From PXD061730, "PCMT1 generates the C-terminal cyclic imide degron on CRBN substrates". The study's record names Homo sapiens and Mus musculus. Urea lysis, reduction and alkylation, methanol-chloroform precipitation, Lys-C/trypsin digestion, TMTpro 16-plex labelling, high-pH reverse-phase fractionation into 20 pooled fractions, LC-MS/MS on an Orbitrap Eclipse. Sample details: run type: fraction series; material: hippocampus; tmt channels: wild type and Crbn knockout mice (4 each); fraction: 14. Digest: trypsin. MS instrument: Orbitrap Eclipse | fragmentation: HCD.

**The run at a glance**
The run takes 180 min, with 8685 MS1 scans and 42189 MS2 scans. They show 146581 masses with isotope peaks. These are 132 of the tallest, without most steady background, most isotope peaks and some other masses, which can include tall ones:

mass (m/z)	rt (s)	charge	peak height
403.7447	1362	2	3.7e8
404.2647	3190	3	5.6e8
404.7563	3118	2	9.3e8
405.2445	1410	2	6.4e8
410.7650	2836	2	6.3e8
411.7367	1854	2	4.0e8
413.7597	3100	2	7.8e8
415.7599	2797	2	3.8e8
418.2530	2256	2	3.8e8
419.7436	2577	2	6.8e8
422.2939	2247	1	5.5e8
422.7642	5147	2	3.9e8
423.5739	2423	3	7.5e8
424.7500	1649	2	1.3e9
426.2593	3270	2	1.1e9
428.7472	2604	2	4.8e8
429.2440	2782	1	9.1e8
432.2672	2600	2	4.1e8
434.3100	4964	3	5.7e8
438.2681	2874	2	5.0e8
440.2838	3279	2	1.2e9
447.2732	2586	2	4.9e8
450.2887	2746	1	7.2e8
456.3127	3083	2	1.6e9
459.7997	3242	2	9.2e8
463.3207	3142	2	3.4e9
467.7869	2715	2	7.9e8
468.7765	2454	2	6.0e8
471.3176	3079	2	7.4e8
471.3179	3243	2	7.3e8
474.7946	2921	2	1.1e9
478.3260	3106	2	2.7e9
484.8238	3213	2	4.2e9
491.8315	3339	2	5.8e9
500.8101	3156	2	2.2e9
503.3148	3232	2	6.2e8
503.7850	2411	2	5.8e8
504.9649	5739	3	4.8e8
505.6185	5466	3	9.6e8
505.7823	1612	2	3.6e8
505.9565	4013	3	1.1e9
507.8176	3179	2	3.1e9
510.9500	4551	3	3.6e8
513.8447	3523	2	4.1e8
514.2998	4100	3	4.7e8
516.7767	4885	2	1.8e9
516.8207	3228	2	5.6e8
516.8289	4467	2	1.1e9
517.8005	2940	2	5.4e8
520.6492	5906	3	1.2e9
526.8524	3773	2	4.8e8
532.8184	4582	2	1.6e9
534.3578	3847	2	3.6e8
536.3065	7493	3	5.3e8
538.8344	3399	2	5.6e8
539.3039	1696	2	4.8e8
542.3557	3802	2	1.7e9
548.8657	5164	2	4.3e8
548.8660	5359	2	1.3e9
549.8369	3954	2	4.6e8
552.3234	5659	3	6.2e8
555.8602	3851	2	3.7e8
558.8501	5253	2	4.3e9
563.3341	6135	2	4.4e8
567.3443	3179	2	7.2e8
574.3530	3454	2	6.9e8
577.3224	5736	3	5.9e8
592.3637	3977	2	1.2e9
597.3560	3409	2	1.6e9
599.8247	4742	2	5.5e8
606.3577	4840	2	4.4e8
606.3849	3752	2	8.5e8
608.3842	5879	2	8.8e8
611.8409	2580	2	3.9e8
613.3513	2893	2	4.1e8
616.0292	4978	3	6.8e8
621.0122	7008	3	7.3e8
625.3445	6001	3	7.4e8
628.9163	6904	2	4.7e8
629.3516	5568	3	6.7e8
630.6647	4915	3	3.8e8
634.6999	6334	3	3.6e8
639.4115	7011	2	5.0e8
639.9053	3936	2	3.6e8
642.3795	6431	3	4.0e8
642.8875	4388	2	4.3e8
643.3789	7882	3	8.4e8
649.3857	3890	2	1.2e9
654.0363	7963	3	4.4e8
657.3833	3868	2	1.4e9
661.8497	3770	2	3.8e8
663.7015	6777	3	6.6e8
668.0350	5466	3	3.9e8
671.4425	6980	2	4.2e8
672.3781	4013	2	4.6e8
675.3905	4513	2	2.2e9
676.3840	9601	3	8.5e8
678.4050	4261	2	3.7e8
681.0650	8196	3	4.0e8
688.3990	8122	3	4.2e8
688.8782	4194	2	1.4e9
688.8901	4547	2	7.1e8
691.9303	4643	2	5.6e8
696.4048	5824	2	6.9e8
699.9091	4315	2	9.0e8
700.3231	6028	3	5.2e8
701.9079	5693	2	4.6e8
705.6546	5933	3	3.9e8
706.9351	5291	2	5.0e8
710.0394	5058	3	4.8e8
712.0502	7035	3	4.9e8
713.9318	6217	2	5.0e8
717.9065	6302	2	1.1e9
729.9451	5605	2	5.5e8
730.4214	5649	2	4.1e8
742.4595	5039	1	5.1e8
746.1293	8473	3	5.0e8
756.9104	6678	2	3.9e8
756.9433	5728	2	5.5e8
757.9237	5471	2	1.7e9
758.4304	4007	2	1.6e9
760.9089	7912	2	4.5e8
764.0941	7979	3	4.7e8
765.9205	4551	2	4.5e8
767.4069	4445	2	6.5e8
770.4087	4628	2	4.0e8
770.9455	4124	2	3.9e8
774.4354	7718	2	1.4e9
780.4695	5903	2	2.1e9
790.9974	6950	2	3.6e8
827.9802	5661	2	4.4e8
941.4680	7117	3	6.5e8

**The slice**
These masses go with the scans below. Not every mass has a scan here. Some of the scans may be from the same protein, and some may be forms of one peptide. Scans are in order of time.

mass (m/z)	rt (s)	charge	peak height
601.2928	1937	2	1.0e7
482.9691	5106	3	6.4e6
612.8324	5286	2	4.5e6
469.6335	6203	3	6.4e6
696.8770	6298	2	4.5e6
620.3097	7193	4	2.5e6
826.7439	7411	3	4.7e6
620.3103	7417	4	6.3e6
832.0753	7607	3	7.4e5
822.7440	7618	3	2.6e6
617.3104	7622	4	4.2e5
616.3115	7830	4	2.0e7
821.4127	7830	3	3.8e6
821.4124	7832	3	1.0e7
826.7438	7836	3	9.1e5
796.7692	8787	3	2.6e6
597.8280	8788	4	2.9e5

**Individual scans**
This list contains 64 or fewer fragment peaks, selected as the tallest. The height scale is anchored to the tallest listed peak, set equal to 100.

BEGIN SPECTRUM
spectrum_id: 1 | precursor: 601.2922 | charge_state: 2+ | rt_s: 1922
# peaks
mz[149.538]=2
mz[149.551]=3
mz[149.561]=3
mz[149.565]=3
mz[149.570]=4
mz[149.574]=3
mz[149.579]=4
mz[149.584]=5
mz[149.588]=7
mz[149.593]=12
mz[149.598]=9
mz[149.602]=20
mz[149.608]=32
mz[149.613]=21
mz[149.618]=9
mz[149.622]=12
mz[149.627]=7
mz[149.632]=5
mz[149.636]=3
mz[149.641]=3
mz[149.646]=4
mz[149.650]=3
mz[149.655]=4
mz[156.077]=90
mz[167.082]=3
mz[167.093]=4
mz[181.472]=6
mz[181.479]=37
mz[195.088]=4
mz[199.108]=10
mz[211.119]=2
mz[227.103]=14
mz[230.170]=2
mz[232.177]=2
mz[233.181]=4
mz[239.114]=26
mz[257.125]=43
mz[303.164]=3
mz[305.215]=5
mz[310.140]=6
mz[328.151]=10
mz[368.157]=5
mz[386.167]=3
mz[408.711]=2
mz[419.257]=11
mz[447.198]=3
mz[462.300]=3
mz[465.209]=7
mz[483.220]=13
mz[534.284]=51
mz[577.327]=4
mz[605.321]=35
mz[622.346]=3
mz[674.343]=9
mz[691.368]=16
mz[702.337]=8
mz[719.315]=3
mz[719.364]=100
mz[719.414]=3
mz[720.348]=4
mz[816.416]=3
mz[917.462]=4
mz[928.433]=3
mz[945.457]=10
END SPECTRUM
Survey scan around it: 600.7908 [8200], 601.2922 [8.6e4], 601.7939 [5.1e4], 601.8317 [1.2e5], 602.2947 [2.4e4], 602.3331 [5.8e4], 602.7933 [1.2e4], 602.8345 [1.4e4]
Marked peaks: 156.077: y1+ +H, 257.125: y2+ +T, 386.167: y3+ +E, 483.220: y4+ +P, 419.257: b1+ +[+304.2071]-N, 534.284: b2+ +D, 605.321: b3+ +A, 719.364: b4+ +N, 816.416: b5+ +P, 945.457: b6+ +E, 239.114: y2-H2O+, 368.157: y3-H2O+, 465.209: y4-H2O+, 702.337: b4-NH3+, 928.433: b6-NH3+, 577.327: a3+, 691.368: a4+, 917.462: a6+, 199.108: PE-CO internal, 227.103: PE internal, 310.140: PET-H2O internal, 328.151: PET internal, 305.215: intact tag
Interpretation: [+304.2071]-NDANPETH (prob. 99%)

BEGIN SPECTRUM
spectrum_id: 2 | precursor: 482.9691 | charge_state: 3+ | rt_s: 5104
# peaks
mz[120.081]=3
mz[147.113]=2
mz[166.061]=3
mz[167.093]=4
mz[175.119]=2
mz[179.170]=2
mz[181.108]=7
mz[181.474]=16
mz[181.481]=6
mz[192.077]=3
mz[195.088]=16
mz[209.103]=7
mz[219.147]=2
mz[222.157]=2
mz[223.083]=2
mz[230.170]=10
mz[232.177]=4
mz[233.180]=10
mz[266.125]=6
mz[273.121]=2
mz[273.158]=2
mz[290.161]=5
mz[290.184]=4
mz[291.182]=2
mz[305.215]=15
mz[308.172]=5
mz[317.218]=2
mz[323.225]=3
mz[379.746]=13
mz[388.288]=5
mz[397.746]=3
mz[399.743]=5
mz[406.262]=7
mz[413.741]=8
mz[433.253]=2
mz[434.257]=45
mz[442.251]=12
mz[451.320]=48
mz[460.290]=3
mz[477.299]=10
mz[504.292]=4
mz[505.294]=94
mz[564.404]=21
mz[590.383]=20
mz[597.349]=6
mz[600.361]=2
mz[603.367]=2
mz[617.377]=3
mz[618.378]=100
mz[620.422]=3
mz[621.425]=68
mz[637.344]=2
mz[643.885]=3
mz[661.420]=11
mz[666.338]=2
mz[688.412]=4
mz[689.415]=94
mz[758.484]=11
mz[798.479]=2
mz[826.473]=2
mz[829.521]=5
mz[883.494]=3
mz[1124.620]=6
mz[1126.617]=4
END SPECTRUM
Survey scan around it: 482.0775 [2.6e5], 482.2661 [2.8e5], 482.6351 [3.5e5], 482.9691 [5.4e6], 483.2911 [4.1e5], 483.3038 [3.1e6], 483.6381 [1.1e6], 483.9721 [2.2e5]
Marked peaks: 451.320: y1+ +K[+304.2071], 564.404: y2+ +L, 621.425: y3+ +G, 758.484: y4+ +H, 379.746: y4++, 829.521: y5+ +A, 434.257: b1+ +[+304.2071]-Q[+0.9840], 505.294: b2+ +A, 618.378: b3+ +L, 689.415: b4+ +A, 826.473: b5+ +H, 413.741: b5++, 883.494: b6+ +G, 442.251: b6++, 406.262: a1+, 590.383: a3+, 661.420: a4+, 798.479: a5+, 167.093: HG-CO internal, 181.108: AH-CO internal, 195.088: HG internal, 209.103: AH internal, 266.125: AHG internal, 308.172: HGL internal, 305.215: intact tag
Interpretation: [+304.2071]-Q[+0.9840]ALAHGLK[+304.2071] (prob. 99%)

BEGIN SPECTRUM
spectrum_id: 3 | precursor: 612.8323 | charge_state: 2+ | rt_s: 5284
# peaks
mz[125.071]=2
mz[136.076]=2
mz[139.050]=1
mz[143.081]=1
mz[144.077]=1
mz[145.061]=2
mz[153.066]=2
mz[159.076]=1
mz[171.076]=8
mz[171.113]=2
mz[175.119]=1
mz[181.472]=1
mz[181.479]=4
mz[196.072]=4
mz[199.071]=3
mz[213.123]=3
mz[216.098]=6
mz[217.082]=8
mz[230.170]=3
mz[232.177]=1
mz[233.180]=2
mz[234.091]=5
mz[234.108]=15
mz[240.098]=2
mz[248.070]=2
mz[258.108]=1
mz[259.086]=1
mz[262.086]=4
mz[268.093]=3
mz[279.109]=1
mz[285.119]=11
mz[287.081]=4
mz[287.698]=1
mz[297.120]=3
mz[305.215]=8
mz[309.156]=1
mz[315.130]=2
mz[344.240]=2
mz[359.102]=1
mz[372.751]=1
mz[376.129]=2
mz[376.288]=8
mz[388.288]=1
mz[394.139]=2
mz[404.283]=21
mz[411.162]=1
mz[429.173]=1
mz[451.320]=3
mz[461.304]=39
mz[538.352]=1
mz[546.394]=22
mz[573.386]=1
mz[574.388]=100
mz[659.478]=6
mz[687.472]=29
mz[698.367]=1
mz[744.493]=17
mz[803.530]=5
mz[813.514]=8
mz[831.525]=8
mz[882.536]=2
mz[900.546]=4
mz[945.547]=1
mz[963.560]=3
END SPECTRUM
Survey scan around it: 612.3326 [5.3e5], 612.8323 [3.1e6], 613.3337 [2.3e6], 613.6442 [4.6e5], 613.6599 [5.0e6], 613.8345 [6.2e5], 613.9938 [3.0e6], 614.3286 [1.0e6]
Marked peaks: 234.108: y2+ +TN, 394.139: y3+ +C[+57.0215], 404.283: b1+ +[+304.2071]-V, 461.304: b2+ +G, 574.388: b3+ +L, 687.472: b4+ +I, 744.493: b5+ +G, 831.525: b6+ +S, 216.098: y2-H2O+, 217.082: y2-NH3+, 376.129: y3-H2O+, 813.514: b6-H2O+, 376.288: a1+, 546.394: a3+, 659.478: a4+, 803.530: a6+, 145.061: GS internal, 171.113: GL internal, 234.091: C[+57.0215]T-CO internal, 248.070: SC[+57.0215] internal, 262.086: C[+57.0215]T internal, 305.215: intact tag
Interpretation: [+304.2071]-VGLIGSC[+57.0215]TN (prob. 99%)

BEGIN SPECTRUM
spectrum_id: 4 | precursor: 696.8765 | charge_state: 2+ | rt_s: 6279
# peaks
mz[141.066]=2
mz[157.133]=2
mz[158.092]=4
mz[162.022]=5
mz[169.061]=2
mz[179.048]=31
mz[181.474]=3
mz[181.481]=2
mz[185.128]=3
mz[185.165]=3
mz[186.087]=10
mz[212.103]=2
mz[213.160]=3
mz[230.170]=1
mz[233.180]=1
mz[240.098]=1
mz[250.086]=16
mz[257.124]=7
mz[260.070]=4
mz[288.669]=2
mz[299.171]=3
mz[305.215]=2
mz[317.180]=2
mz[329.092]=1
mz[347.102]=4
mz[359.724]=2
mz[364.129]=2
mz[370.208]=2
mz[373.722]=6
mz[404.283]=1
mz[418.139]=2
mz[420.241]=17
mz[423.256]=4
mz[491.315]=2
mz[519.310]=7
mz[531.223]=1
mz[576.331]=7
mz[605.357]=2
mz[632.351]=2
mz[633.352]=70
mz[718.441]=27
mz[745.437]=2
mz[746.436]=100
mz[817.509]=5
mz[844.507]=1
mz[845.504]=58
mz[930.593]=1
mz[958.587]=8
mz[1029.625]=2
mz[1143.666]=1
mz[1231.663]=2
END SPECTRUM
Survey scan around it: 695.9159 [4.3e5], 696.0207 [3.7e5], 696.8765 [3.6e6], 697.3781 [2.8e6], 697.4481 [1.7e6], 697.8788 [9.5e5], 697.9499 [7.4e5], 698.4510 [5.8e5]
Marked peaks: 179.048: y1+ +C[+57.0215], 250.086: y2+ +A, 364.129: y3+ +N, 420.241: b1+ +[+304.2071]-D, 519.310: b2+ +V, 576.331: b3+ +G, 633.352: b4+ +G, 746.436: b5+ +I, 845.504: b6+ +V, 958.587: b7+ +L, 1029.625: b8+ +A, 1143.666: b9+ +N, 347.102: y3-NH3+, 418.139: y4-NH3+, 531.223: y5-NH3+, 491.315: a2+, 605.357: a4+, 718.441: a5+, 817.509: a6+, 930.593: a7+, 157.133: LA-CO internal, 158.092: AN-CO internal, 185.128: LA internal, 185.165: IV-CO internal, 186.087: AN internal, 213.160: IV internal, 257.124: ANA internal, 299.171: LAN internal, 370.208: LANA internal, 305.215: intact tag
Interpretation: [+304.2071]-DVGGIVLANAC[+57.0215] (prob. 99%)

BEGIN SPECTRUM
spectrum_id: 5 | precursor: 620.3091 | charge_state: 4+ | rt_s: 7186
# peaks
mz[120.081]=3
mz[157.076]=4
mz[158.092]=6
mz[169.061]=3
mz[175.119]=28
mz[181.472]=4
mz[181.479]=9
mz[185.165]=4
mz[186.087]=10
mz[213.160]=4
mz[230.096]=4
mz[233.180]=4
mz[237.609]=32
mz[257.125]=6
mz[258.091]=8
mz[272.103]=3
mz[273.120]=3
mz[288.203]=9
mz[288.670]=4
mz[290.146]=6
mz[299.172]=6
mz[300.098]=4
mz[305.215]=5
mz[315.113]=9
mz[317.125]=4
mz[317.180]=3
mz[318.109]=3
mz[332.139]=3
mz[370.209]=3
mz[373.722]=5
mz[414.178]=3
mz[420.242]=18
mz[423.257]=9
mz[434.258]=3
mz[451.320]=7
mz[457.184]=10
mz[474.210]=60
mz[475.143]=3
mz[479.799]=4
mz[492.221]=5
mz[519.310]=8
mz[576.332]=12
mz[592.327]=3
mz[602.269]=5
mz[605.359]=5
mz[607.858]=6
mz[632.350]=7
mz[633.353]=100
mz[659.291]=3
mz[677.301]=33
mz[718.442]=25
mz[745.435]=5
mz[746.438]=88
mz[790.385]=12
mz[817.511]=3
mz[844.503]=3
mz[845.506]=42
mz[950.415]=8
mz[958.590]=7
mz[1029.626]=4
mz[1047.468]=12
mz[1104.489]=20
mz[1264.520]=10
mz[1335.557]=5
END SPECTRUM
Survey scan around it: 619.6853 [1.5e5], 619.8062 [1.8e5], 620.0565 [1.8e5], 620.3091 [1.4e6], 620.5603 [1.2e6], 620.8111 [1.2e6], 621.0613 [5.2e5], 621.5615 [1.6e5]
Compared with scan 4, the neutral mass is about 1085.47 Da heavier. Shared peaks include scan 4's b1+, b2+, b3+, b4+, b5+, b6+, b7+ and b8+. Moved by the same mass: scan 4's y1+ to 1264.520 (y10+ here), y2+ to 1335.557 (y11+ here).
Marked peaks: 175.119: y1+ +R, 290.146: y2+ +D, 492.221: y3+ +W[+15.9949], 677.301: y5+ +GQ, 790.385: y6+ +I, 950.415: y7+ +C[+57.0215], 1047.468: y8+ +P, 1104.489: y9+ +G, 1264.520: y10+ +C[+57.0215], 1335.557: y11+ +A, 420.242: b1+ +[+304.2071]-D, 519.310: b2+ +V, 576.332: b3+ +G, 633.353: b4+ +G, 746.438: b5+ +I, 845.506: b6+ +V, 958.590: b7+ +L, 1029.626: b8+ +A, 158.092: y1-NH3+, 273.120: y2-NH3+, 474.210: y3-H2O+, 237.609: y3-H2O++, 602.269: y4-H2O+, 659.291: y5-H2O+, 605.359: a4+, 718.442: a5+, 817.511: a6+, 185.165: IV-CO internal, 186.087: AN internal, 213.160: IV internal, 230.096: PC[+57.0215]-CO internal, 257.125: ANA internal, 258.091: PC[+57.0215] internal, 299.172: LAN internal, 315.113: C[+57.0215]GP internal, 318.109: W[+15.9949]D internal, 370.209: LANA internal, 475.143: C[+57.0215]GPC[+57.0215] internal, 305.215: intact tag
Interpretation: [+304.2071]-DVGGIVLANAC[+57.0215]GPC[+57.0215]IGQW[+15.9949]DR (prob. 90%)

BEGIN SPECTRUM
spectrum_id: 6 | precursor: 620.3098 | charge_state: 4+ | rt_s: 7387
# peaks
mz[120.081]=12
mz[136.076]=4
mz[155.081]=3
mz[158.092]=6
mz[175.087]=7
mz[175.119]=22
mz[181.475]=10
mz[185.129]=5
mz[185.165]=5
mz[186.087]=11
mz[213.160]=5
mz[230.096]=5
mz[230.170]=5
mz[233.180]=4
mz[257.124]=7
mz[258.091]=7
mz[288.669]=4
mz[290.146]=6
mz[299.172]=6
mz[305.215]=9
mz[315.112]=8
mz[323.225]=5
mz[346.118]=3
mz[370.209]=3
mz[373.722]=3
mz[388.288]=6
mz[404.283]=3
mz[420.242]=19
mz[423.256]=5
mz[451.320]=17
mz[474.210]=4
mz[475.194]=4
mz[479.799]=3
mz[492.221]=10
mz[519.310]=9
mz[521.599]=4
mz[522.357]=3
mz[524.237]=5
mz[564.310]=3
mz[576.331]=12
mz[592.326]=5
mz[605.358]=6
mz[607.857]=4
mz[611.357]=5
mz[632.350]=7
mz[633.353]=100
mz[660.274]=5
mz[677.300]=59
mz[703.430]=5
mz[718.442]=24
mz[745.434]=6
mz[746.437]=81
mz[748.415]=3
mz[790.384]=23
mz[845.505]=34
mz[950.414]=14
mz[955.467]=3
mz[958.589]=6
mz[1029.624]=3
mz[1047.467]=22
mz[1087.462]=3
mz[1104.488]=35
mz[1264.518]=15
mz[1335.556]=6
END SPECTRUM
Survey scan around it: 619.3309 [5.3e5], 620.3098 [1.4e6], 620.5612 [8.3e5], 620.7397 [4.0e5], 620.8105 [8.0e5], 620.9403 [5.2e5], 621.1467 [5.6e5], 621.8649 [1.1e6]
The same precursor as scan 5, but 3 min later. Recurring here: that scan's y3+, y5+, y6+, y7+, y8+, y9+, y10+ and y11+.
Marked peaks: 175.119: y1+ +R, 290.146: y2+ +D, 492.221: y3+ +W[+15.9949], 677.300: y5+ +GQ, 790.384: y6+ +I, 950.414: y7+ +C[+57.0215], 1047.467: y8+ +P, 524.237: y8++, 1104.488: y9+ +G, 1264.518: y10+ +C[+57.0215], 1335.556: y11+ +A, 420.242: b1+ +[+304.2071]-D, 519.310: b2+ +V, 576.331: b3+ +G, 633.353: b4+ +G, 746.437: b5+ +I, 845.505: b6+ +V, 958.589: b7+ +L, 1029.624: b8+ +A, 158.092: y1-NH3+, 474.210: y3-H2O+, 475.194: y3-NH3+, 660.274: y5-NH3+, 1087.462: y9-NH3+, 605.358: a4+, 718.442: a5+, 155.081: GP internal, 185.129: LA internal, 185.165: IV-CO internal, 186.087: AN internal, 213.160: IV internal, 230.096: PC[+57.0215]-CO internal, 257.124: ANA internal, 258.091: PC[+57.0215] internal, 299.172: LAN internal, 315.112: C[+57.0215]GP internal, 346.118: NAC[+57.0215] internal, 370.209: LANA internal, 305.215: intact tag
Interpretation: [+304.2071]-DVGGIVLANAC[+57.0215]GPC[+57.0215]IGQW[+15.9949]DR (prob. 90%)

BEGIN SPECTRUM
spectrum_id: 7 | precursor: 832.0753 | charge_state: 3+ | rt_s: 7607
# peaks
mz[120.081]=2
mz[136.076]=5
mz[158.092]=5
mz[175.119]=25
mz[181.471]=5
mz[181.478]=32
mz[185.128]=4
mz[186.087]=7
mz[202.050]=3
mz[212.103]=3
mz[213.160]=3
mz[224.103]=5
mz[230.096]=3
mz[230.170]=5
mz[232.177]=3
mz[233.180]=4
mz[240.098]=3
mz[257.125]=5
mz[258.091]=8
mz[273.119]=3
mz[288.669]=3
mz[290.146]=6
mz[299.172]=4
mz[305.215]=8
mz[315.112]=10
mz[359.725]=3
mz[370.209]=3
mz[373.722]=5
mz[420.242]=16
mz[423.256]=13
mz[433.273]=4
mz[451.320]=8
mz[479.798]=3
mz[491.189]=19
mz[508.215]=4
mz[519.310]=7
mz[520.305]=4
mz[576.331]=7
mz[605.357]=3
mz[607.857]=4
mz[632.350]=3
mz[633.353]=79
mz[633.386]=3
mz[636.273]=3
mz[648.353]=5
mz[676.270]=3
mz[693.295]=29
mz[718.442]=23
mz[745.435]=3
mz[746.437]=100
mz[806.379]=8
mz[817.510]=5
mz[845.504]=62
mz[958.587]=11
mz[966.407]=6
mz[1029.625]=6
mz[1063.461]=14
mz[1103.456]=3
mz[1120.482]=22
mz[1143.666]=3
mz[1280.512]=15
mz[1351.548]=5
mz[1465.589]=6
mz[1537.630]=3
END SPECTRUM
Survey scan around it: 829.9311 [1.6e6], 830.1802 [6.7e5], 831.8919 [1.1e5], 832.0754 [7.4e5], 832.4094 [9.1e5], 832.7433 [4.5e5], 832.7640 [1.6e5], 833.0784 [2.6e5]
Relative to scan 6, the neutral mass is about 15.99 Da heavier. Recurring here: scan 6's b3+, b4+, b5+, b6+, b7+, b8+, y1+ and y2+. Moved by the same mass: that scan's y3+ to 508.215, y5+ to 693.295, y6+ to 806.379, y7+ to 966.407, y8+ to 1063.461.
Marked peaks: 175.119: y1+ +R, 290.146: y2+ +D, 508.215: y3+ +W[+31.9898], 636.273: y4+ +Q, 693.295: y5+ +G, 806.379: y6+ +I, 966.407: y7+ +C[+57.0215], 1063.461: y8+ +P, 1120.482: y9+ +G, 1280.512: y10+ +C[+57.0215], 1351.548: y11+ +A, 1465.589: y12+ +N, 420.242: b1+ +[+304.2071]-D, 519.310: b2+ +V, 576.331: b3+ +G, 633.353: b4+ +G, 746.437: b5+ +I, 845.504: b6+ +V, 958.587: b7+ +L, 1029.625: b8+ +A, 1143.666: b9+ +N, 158.092: y1-NH3+, 273.119: y2-NH3+, 491.189: y3-NH3+, 1103.456: y9-NH3+, 605.357: a4+, 718.442: a5+, 817.510: a6+, 185.128: LA internal, 186.087: AN internal, 213.160: IV internal, 230.096: PC[+57.0215]-CO internal, 257.125: ANA internal, 258.091: PC[+57.0215] internal, 299.172: LAN internal, 315.112: C[+57.0215]GP internal, 370.209: LANA internal, 305.215: intact tag
Interpretation: [+304.2071]-DVGGIVLANAC[+57.0215]GPC[+57.0215]IGQW[+31.9898]DR (prob. 90%)

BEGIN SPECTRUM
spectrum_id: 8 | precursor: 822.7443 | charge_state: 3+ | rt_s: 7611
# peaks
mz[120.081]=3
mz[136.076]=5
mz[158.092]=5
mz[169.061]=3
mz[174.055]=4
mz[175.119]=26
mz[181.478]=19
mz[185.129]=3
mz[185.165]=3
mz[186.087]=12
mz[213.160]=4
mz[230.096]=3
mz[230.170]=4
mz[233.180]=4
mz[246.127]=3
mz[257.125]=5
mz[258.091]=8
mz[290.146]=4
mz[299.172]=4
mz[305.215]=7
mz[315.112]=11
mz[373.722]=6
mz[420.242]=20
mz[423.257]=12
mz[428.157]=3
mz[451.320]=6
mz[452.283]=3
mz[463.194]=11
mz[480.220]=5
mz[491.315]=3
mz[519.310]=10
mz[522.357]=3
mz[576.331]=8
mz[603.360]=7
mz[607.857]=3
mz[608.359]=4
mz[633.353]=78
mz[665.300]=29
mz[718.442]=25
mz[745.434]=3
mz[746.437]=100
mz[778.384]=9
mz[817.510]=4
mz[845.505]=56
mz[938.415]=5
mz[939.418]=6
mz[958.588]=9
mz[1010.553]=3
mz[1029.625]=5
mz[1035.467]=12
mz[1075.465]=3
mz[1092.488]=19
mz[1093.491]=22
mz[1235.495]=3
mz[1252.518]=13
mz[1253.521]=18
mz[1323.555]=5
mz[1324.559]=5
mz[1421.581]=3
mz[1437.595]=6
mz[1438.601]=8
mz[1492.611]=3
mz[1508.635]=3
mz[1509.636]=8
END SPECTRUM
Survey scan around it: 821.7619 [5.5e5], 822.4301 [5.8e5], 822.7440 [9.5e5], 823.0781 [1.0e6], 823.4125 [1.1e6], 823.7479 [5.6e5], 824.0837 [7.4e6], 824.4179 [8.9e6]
Against scan 5, the neutral mass is about 12.00 Da lighter. The peaks in common include scan 5's b3+, b4+, b5+, b6+, b7+, b8+, y1+ and y2+. Shifted by that mass: that scan's y3+ to 480.220, y5+ to 665.300, y6+ to 778.384, y7+ to 938.415, y8+ to 1035.467.
Marked peaks: 175.119: y1+ +R, 290.146: y2+ +D, 480.220: y3+ +W[+3.9949], 665.300: y5+ +GQ, 778.384: y6+ +I, 938.415: y7+ +C[+57.0215], 1035.467: y8+ +P, 1092.488: y9+ +G, 1252.518: y10+ +C[+57.0215], 1323.555: y11+ +A, 1437.595: y12+ +N, 1508.635: y13+ +A, 420.242: b1+ +[+304.2071]-D, 519.310: b2+ +V, 576.331: b3+ +G, 633.353: b4+ +G, 746.437: b5+ +I, 845.505: b6+ +V, 958.588: b7+ +L, 1029.625: b8+ +A, 158.092: y1-NH3+, 463.194: y3-NH3+, 1075.465: y9-NH3+, 1235.495: y10-NH3+, 491.315: a2+, 718.442: a5+, 817.510: a6+, 185.129: LA internal, 185.165: IV-CO internal, 186.087: AN internal, 213.160: IV internal, 230.096: PC[+57.0215]-CO internal, 257.125: ANA internal, 258.091: PC[+57.0215] internal, 299.172: LAN internal, 315.112: C[+57.0215]GP internal, 305.215: intact tag, 939.418: y7+ iso1, 1093.491: y9+ iso1, 1253.521: y10+ iso1, 1324.559: y11+ iso1, 1438.601: y12+ iso1
Interpretation: [+304.2071]-DVGGIVLANAC[+57.0215]GPC[+57.0215]IGQW[+3.9949]DR (prob. 90%)

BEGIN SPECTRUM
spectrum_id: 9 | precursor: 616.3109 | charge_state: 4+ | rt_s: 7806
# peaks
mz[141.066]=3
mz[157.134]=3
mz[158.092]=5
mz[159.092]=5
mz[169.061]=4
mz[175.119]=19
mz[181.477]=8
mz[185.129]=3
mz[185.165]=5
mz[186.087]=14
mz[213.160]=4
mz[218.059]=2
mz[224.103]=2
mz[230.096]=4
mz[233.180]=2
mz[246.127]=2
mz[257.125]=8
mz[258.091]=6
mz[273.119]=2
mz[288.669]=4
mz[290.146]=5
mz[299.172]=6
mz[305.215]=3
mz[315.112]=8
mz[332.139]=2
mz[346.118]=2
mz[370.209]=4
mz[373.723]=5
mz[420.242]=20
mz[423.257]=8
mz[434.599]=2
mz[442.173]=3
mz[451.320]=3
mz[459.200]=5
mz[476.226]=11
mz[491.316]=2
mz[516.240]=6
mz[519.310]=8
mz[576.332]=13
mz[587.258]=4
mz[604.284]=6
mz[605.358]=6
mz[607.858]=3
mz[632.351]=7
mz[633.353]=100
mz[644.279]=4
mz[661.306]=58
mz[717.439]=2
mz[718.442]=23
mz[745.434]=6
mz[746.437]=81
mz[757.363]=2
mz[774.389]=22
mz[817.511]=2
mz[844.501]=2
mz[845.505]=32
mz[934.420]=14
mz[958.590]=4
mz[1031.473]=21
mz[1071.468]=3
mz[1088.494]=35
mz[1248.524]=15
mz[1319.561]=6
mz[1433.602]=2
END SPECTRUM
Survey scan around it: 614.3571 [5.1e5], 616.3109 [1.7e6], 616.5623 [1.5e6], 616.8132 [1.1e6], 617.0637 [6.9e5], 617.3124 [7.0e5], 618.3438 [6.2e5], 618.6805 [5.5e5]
Relative to scan 8, the neutral mass is about 4.00 Da lighter. Recurring here: scan 8's b2+, b3+, b4+, b5+, b6+, b7+, y1+ and y2+. Moved by the same mass: that scan's y3+ to 476.226, y5+ to 661.306, y6+ to 774.389, y7+ to 934.420, y8+ to 1031.473.
Marked peaks: 175.119: y1+ +R, 290.146: y2+ +D, 476.226: y3+ +W, 604.284: y4+ +Q, 661.306: y5+ +G, 774.389: y6+ +I, 934.420: y7+ +C[+57.0215], 1031.473: y8+ +P, 516.240: y8++, 1088.494: y9+ +G, 1248.524: y10+ +C[+57.0215], 1319.561: y11+ +A, 1433.602: y12+ +N, 420.242: b1+ +[+304.2071]-D, 519.310: b2+ +V, 576.332: b3+ +G, 633.353: b4+ +G, 746.437: b5+ +I, 845.505: b6+ +V, 958.590: b7+ +L, 158.092: y1-NH3+, 273.119: y2-NH3+, 459.200: y3-NH3+, 587.258: y4-NH3+, 644.279: y5-NH3+, 757.363: y6-NH3+, 1071.468: y9-NH3+, 491.316: a2+, 605.358: a4+, 718.442: a5+, 817.511: a6+, 157.134: LA-CO internal, 185.129: LA internal, 185.165: IV-CO internal, 186.087: AN internal, 213.160: IV internal, 218.059: C[+57.0215]G internal, 230.096: PC[+57.0215]-CO internal, 257.125: ANA internal, 258.091: PC[+57.0215] internal, 299.172: LAN internal, 315.112: C[+57.0215]GP internal, 346.118: NAC[+57.0215] internal, 370.209: LANA internal, 159.092: Imm-W, 305.215: intact tag
Interpretation: [+304.2071]-DVGGIVLANAC[+57.0215]GPC[+57.0215]IGQWDR (prob. 99%)

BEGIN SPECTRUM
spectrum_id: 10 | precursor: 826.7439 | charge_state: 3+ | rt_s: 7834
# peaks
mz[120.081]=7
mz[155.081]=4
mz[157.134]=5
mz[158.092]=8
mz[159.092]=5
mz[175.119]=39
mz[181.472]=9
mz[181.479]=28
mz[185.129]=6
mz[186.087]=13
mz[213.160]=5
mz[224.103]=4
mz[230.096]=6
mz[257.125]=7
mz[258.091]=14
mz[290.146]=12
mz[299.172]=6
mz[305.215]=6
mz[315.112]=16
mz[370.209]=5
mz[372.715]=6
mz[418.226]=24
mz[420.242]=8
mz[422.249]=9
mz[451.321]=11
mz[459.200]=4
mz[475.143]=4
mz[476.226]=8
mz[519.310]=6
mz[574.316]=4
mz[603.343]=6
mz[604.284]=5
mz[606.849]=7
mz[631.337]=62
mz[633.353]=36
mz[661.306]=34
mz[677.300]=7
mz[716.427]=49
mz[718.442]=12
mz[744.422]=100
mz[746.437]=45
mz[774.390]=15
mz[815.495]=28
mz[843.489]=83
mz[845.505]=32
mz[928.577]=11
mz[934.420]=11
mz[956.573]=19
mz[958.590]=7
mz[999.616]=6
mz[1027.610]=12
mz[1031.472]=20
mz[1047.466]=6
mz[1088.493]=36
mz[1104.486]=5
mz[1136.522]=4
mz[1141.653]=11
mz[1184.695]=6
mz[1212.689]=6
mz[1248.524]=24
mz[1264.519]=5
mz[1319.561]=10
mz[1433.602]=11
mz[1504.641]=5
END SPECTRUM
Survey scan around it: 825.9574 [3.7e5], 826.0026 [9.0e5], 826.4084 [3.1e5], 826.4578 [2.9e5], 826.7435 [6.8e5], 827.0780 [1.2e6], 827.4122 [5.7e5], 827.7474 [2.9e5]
Marked peaks: none
Interpretation: unassigned

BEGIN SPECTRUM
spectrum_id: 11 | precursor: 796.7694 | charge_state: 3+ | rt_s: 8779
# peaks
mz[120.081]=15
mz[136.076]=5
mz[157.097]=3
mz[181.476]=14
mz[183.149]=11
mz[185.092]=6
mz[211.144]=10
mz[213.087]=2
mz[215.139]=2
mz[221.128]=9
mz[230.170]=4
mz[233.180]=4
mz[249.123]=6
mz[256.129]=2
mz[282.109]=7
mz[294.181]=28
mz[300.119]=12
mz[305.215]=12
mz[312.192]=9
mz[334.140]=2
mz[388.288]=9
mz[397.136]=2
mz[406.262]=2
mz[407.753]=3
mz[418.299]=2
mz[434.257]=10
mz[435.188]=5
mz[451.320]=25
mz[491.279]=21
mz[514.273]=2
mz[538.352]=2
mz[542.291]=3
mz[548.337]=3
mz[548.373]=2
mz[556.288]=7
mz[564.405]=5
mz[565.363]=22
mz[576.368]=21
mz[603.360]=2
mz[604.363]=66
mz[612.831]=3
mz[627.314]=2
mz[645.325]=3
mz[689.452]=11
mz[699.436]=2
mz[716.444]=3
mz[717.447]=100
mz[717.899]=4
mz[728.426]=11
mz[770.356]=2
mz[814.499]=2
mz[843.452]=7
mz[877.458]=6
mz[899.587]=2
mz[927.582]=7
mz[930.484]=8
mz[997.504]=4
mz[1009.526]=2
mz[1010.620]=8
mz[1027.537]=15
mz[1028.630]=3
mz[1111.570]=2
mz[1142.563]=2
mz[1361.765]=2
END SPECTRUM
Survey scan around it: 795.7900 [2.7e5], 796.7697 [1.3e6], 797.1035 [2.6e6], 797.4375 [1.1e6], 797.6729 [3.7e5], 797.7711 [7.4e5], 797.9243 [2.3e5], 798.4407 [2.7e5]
Marked peaks: 451.320: y1+ +K[+304.2071], 565.363: y2+ +N, 728.426: y3+ +Y, 843.452: y4+ +D, 930.484: y5+ +S, 1027.537: y6+ +P, 514.273: y6++, 1142.563: y7+ +D, 434.257: b1+ +[+304.2071]-Q[+0.9840], 491.279: b2+ +G, 604.363: b3+ +L, 717.447: b4+ +L, 814.499: b5+ +P, 927.582: b6+ +L, 1028.630: b7+ +T, 1361.765: b10+ +FAD, 548.337: y2-NH3+, 1009.526: y6-H2O+, 699.436: b4-H2O+, 1010.620: b7-H2O+, 406.262: a1+, 576.368: a3+, 689.452: a4+, 899.587: a6+, 157.097: PS-CO internal, 183.149: LP-CO internal, 185.092: PS internal, 211.144: LP internal, 213.087: DP internal, 215.139: LT internal, 221.128: TF-CO internal, 249.123: TF internal, 282.109: DPS-H2O internal, 294.181: PLT-H2O internal, 300.119: DPS internal, 312.192: PLT internal, 334.140: FAD internal, 435.188: TFAD internal, 645.325: PLTFAD internal, 120.081: Imm-F, 136.076: Imm-Y, 305.215: intact tag
Interpretation: [+304.2071]-Q[+0.9840]GLLPLTFADPSDYNK[+304.2071] (prob. 99%)

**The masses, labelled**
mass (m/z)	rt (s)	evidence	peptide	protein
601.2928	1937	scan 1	[+304.2071]-NDANPETH	Aco2
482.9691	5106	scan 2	[+304.2071]-Q[+0.9840]ALAHGLK[+304.2071]	Aco2
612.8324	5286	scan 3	[+304.2071]-VGLIGSC[+57.0215]TN	Aco2
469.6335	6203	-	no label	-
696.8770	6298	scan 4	[+304.2071]-DVGGIVLANAC[+57.0215]	Aco2
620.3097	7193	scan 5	[+304.2071]-DVGGIVLANAC[+57.0215]GPC[+57.0215]IGQW[+15.9949]DR	Aco2
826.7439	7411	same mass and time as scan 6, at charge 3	[+304.2071]-DVGGIVLANAC[+57.0215]GPC[+57.0215]IGQW[+15.9949]DR	Aco2
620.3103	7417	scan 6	[+304.2071]-DVGGIVLANAC[+57.0215]GPC[+57.0215]IGQW[+15.9949]DR	Aco2
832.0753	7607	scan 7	[+304.2071]-DVGGIVLANAC[+57.0215]GPC[+57.0215]IGQW[+31.9898]DR	Aco2
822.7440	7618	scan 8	[+304.2071]-DVGGIVLANAC[+57.0215]GPC[+57.0215]IGQW[+3.9949]DR	Aco2
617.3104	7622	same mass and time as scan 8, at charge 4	[+304.2071]-DVGGIVLANAC[+57.0215]GPC[+57.0215]IGQW[+3.9949]DR	Aco2
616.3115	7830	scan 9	[+304.2071]-DVGGIVLANAC[+57.0215]GPC[+57.0215]IGQWDR	Aco2
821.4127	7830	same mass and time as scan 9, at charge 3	[+304.2071]-DVGGIVLANAC[+57.0215]GPC[+57.0215]IGQWDR	Aco2
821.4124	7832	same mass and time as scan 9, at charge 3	[+304.2071]-DVGGIVLANAC[+57.0215]GPC[+57.0215]IGQWDR	Aco2
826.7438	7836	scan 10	no label	-
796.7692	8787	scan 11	[+304.2071]-Q[+0.9840]GLLPLTFADPSDYNK[+304.2071]	Aco2
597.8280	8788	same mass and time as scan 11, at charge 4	[+304.2071]-Q[+0.9840]GLLPLTFADPSDYNK[+304.2071]	Aco2

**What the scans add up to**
- Scans 1, 2, 3, 4, 5, 6, 7, 8, 9 and 11: 6 peptides of Aconitate hydratase, mitochondrial (Aco2, Q99KI0). These scans cover residues 379-387, 402-409, 438-457, 480-487 and 702-717 of its 780 residues.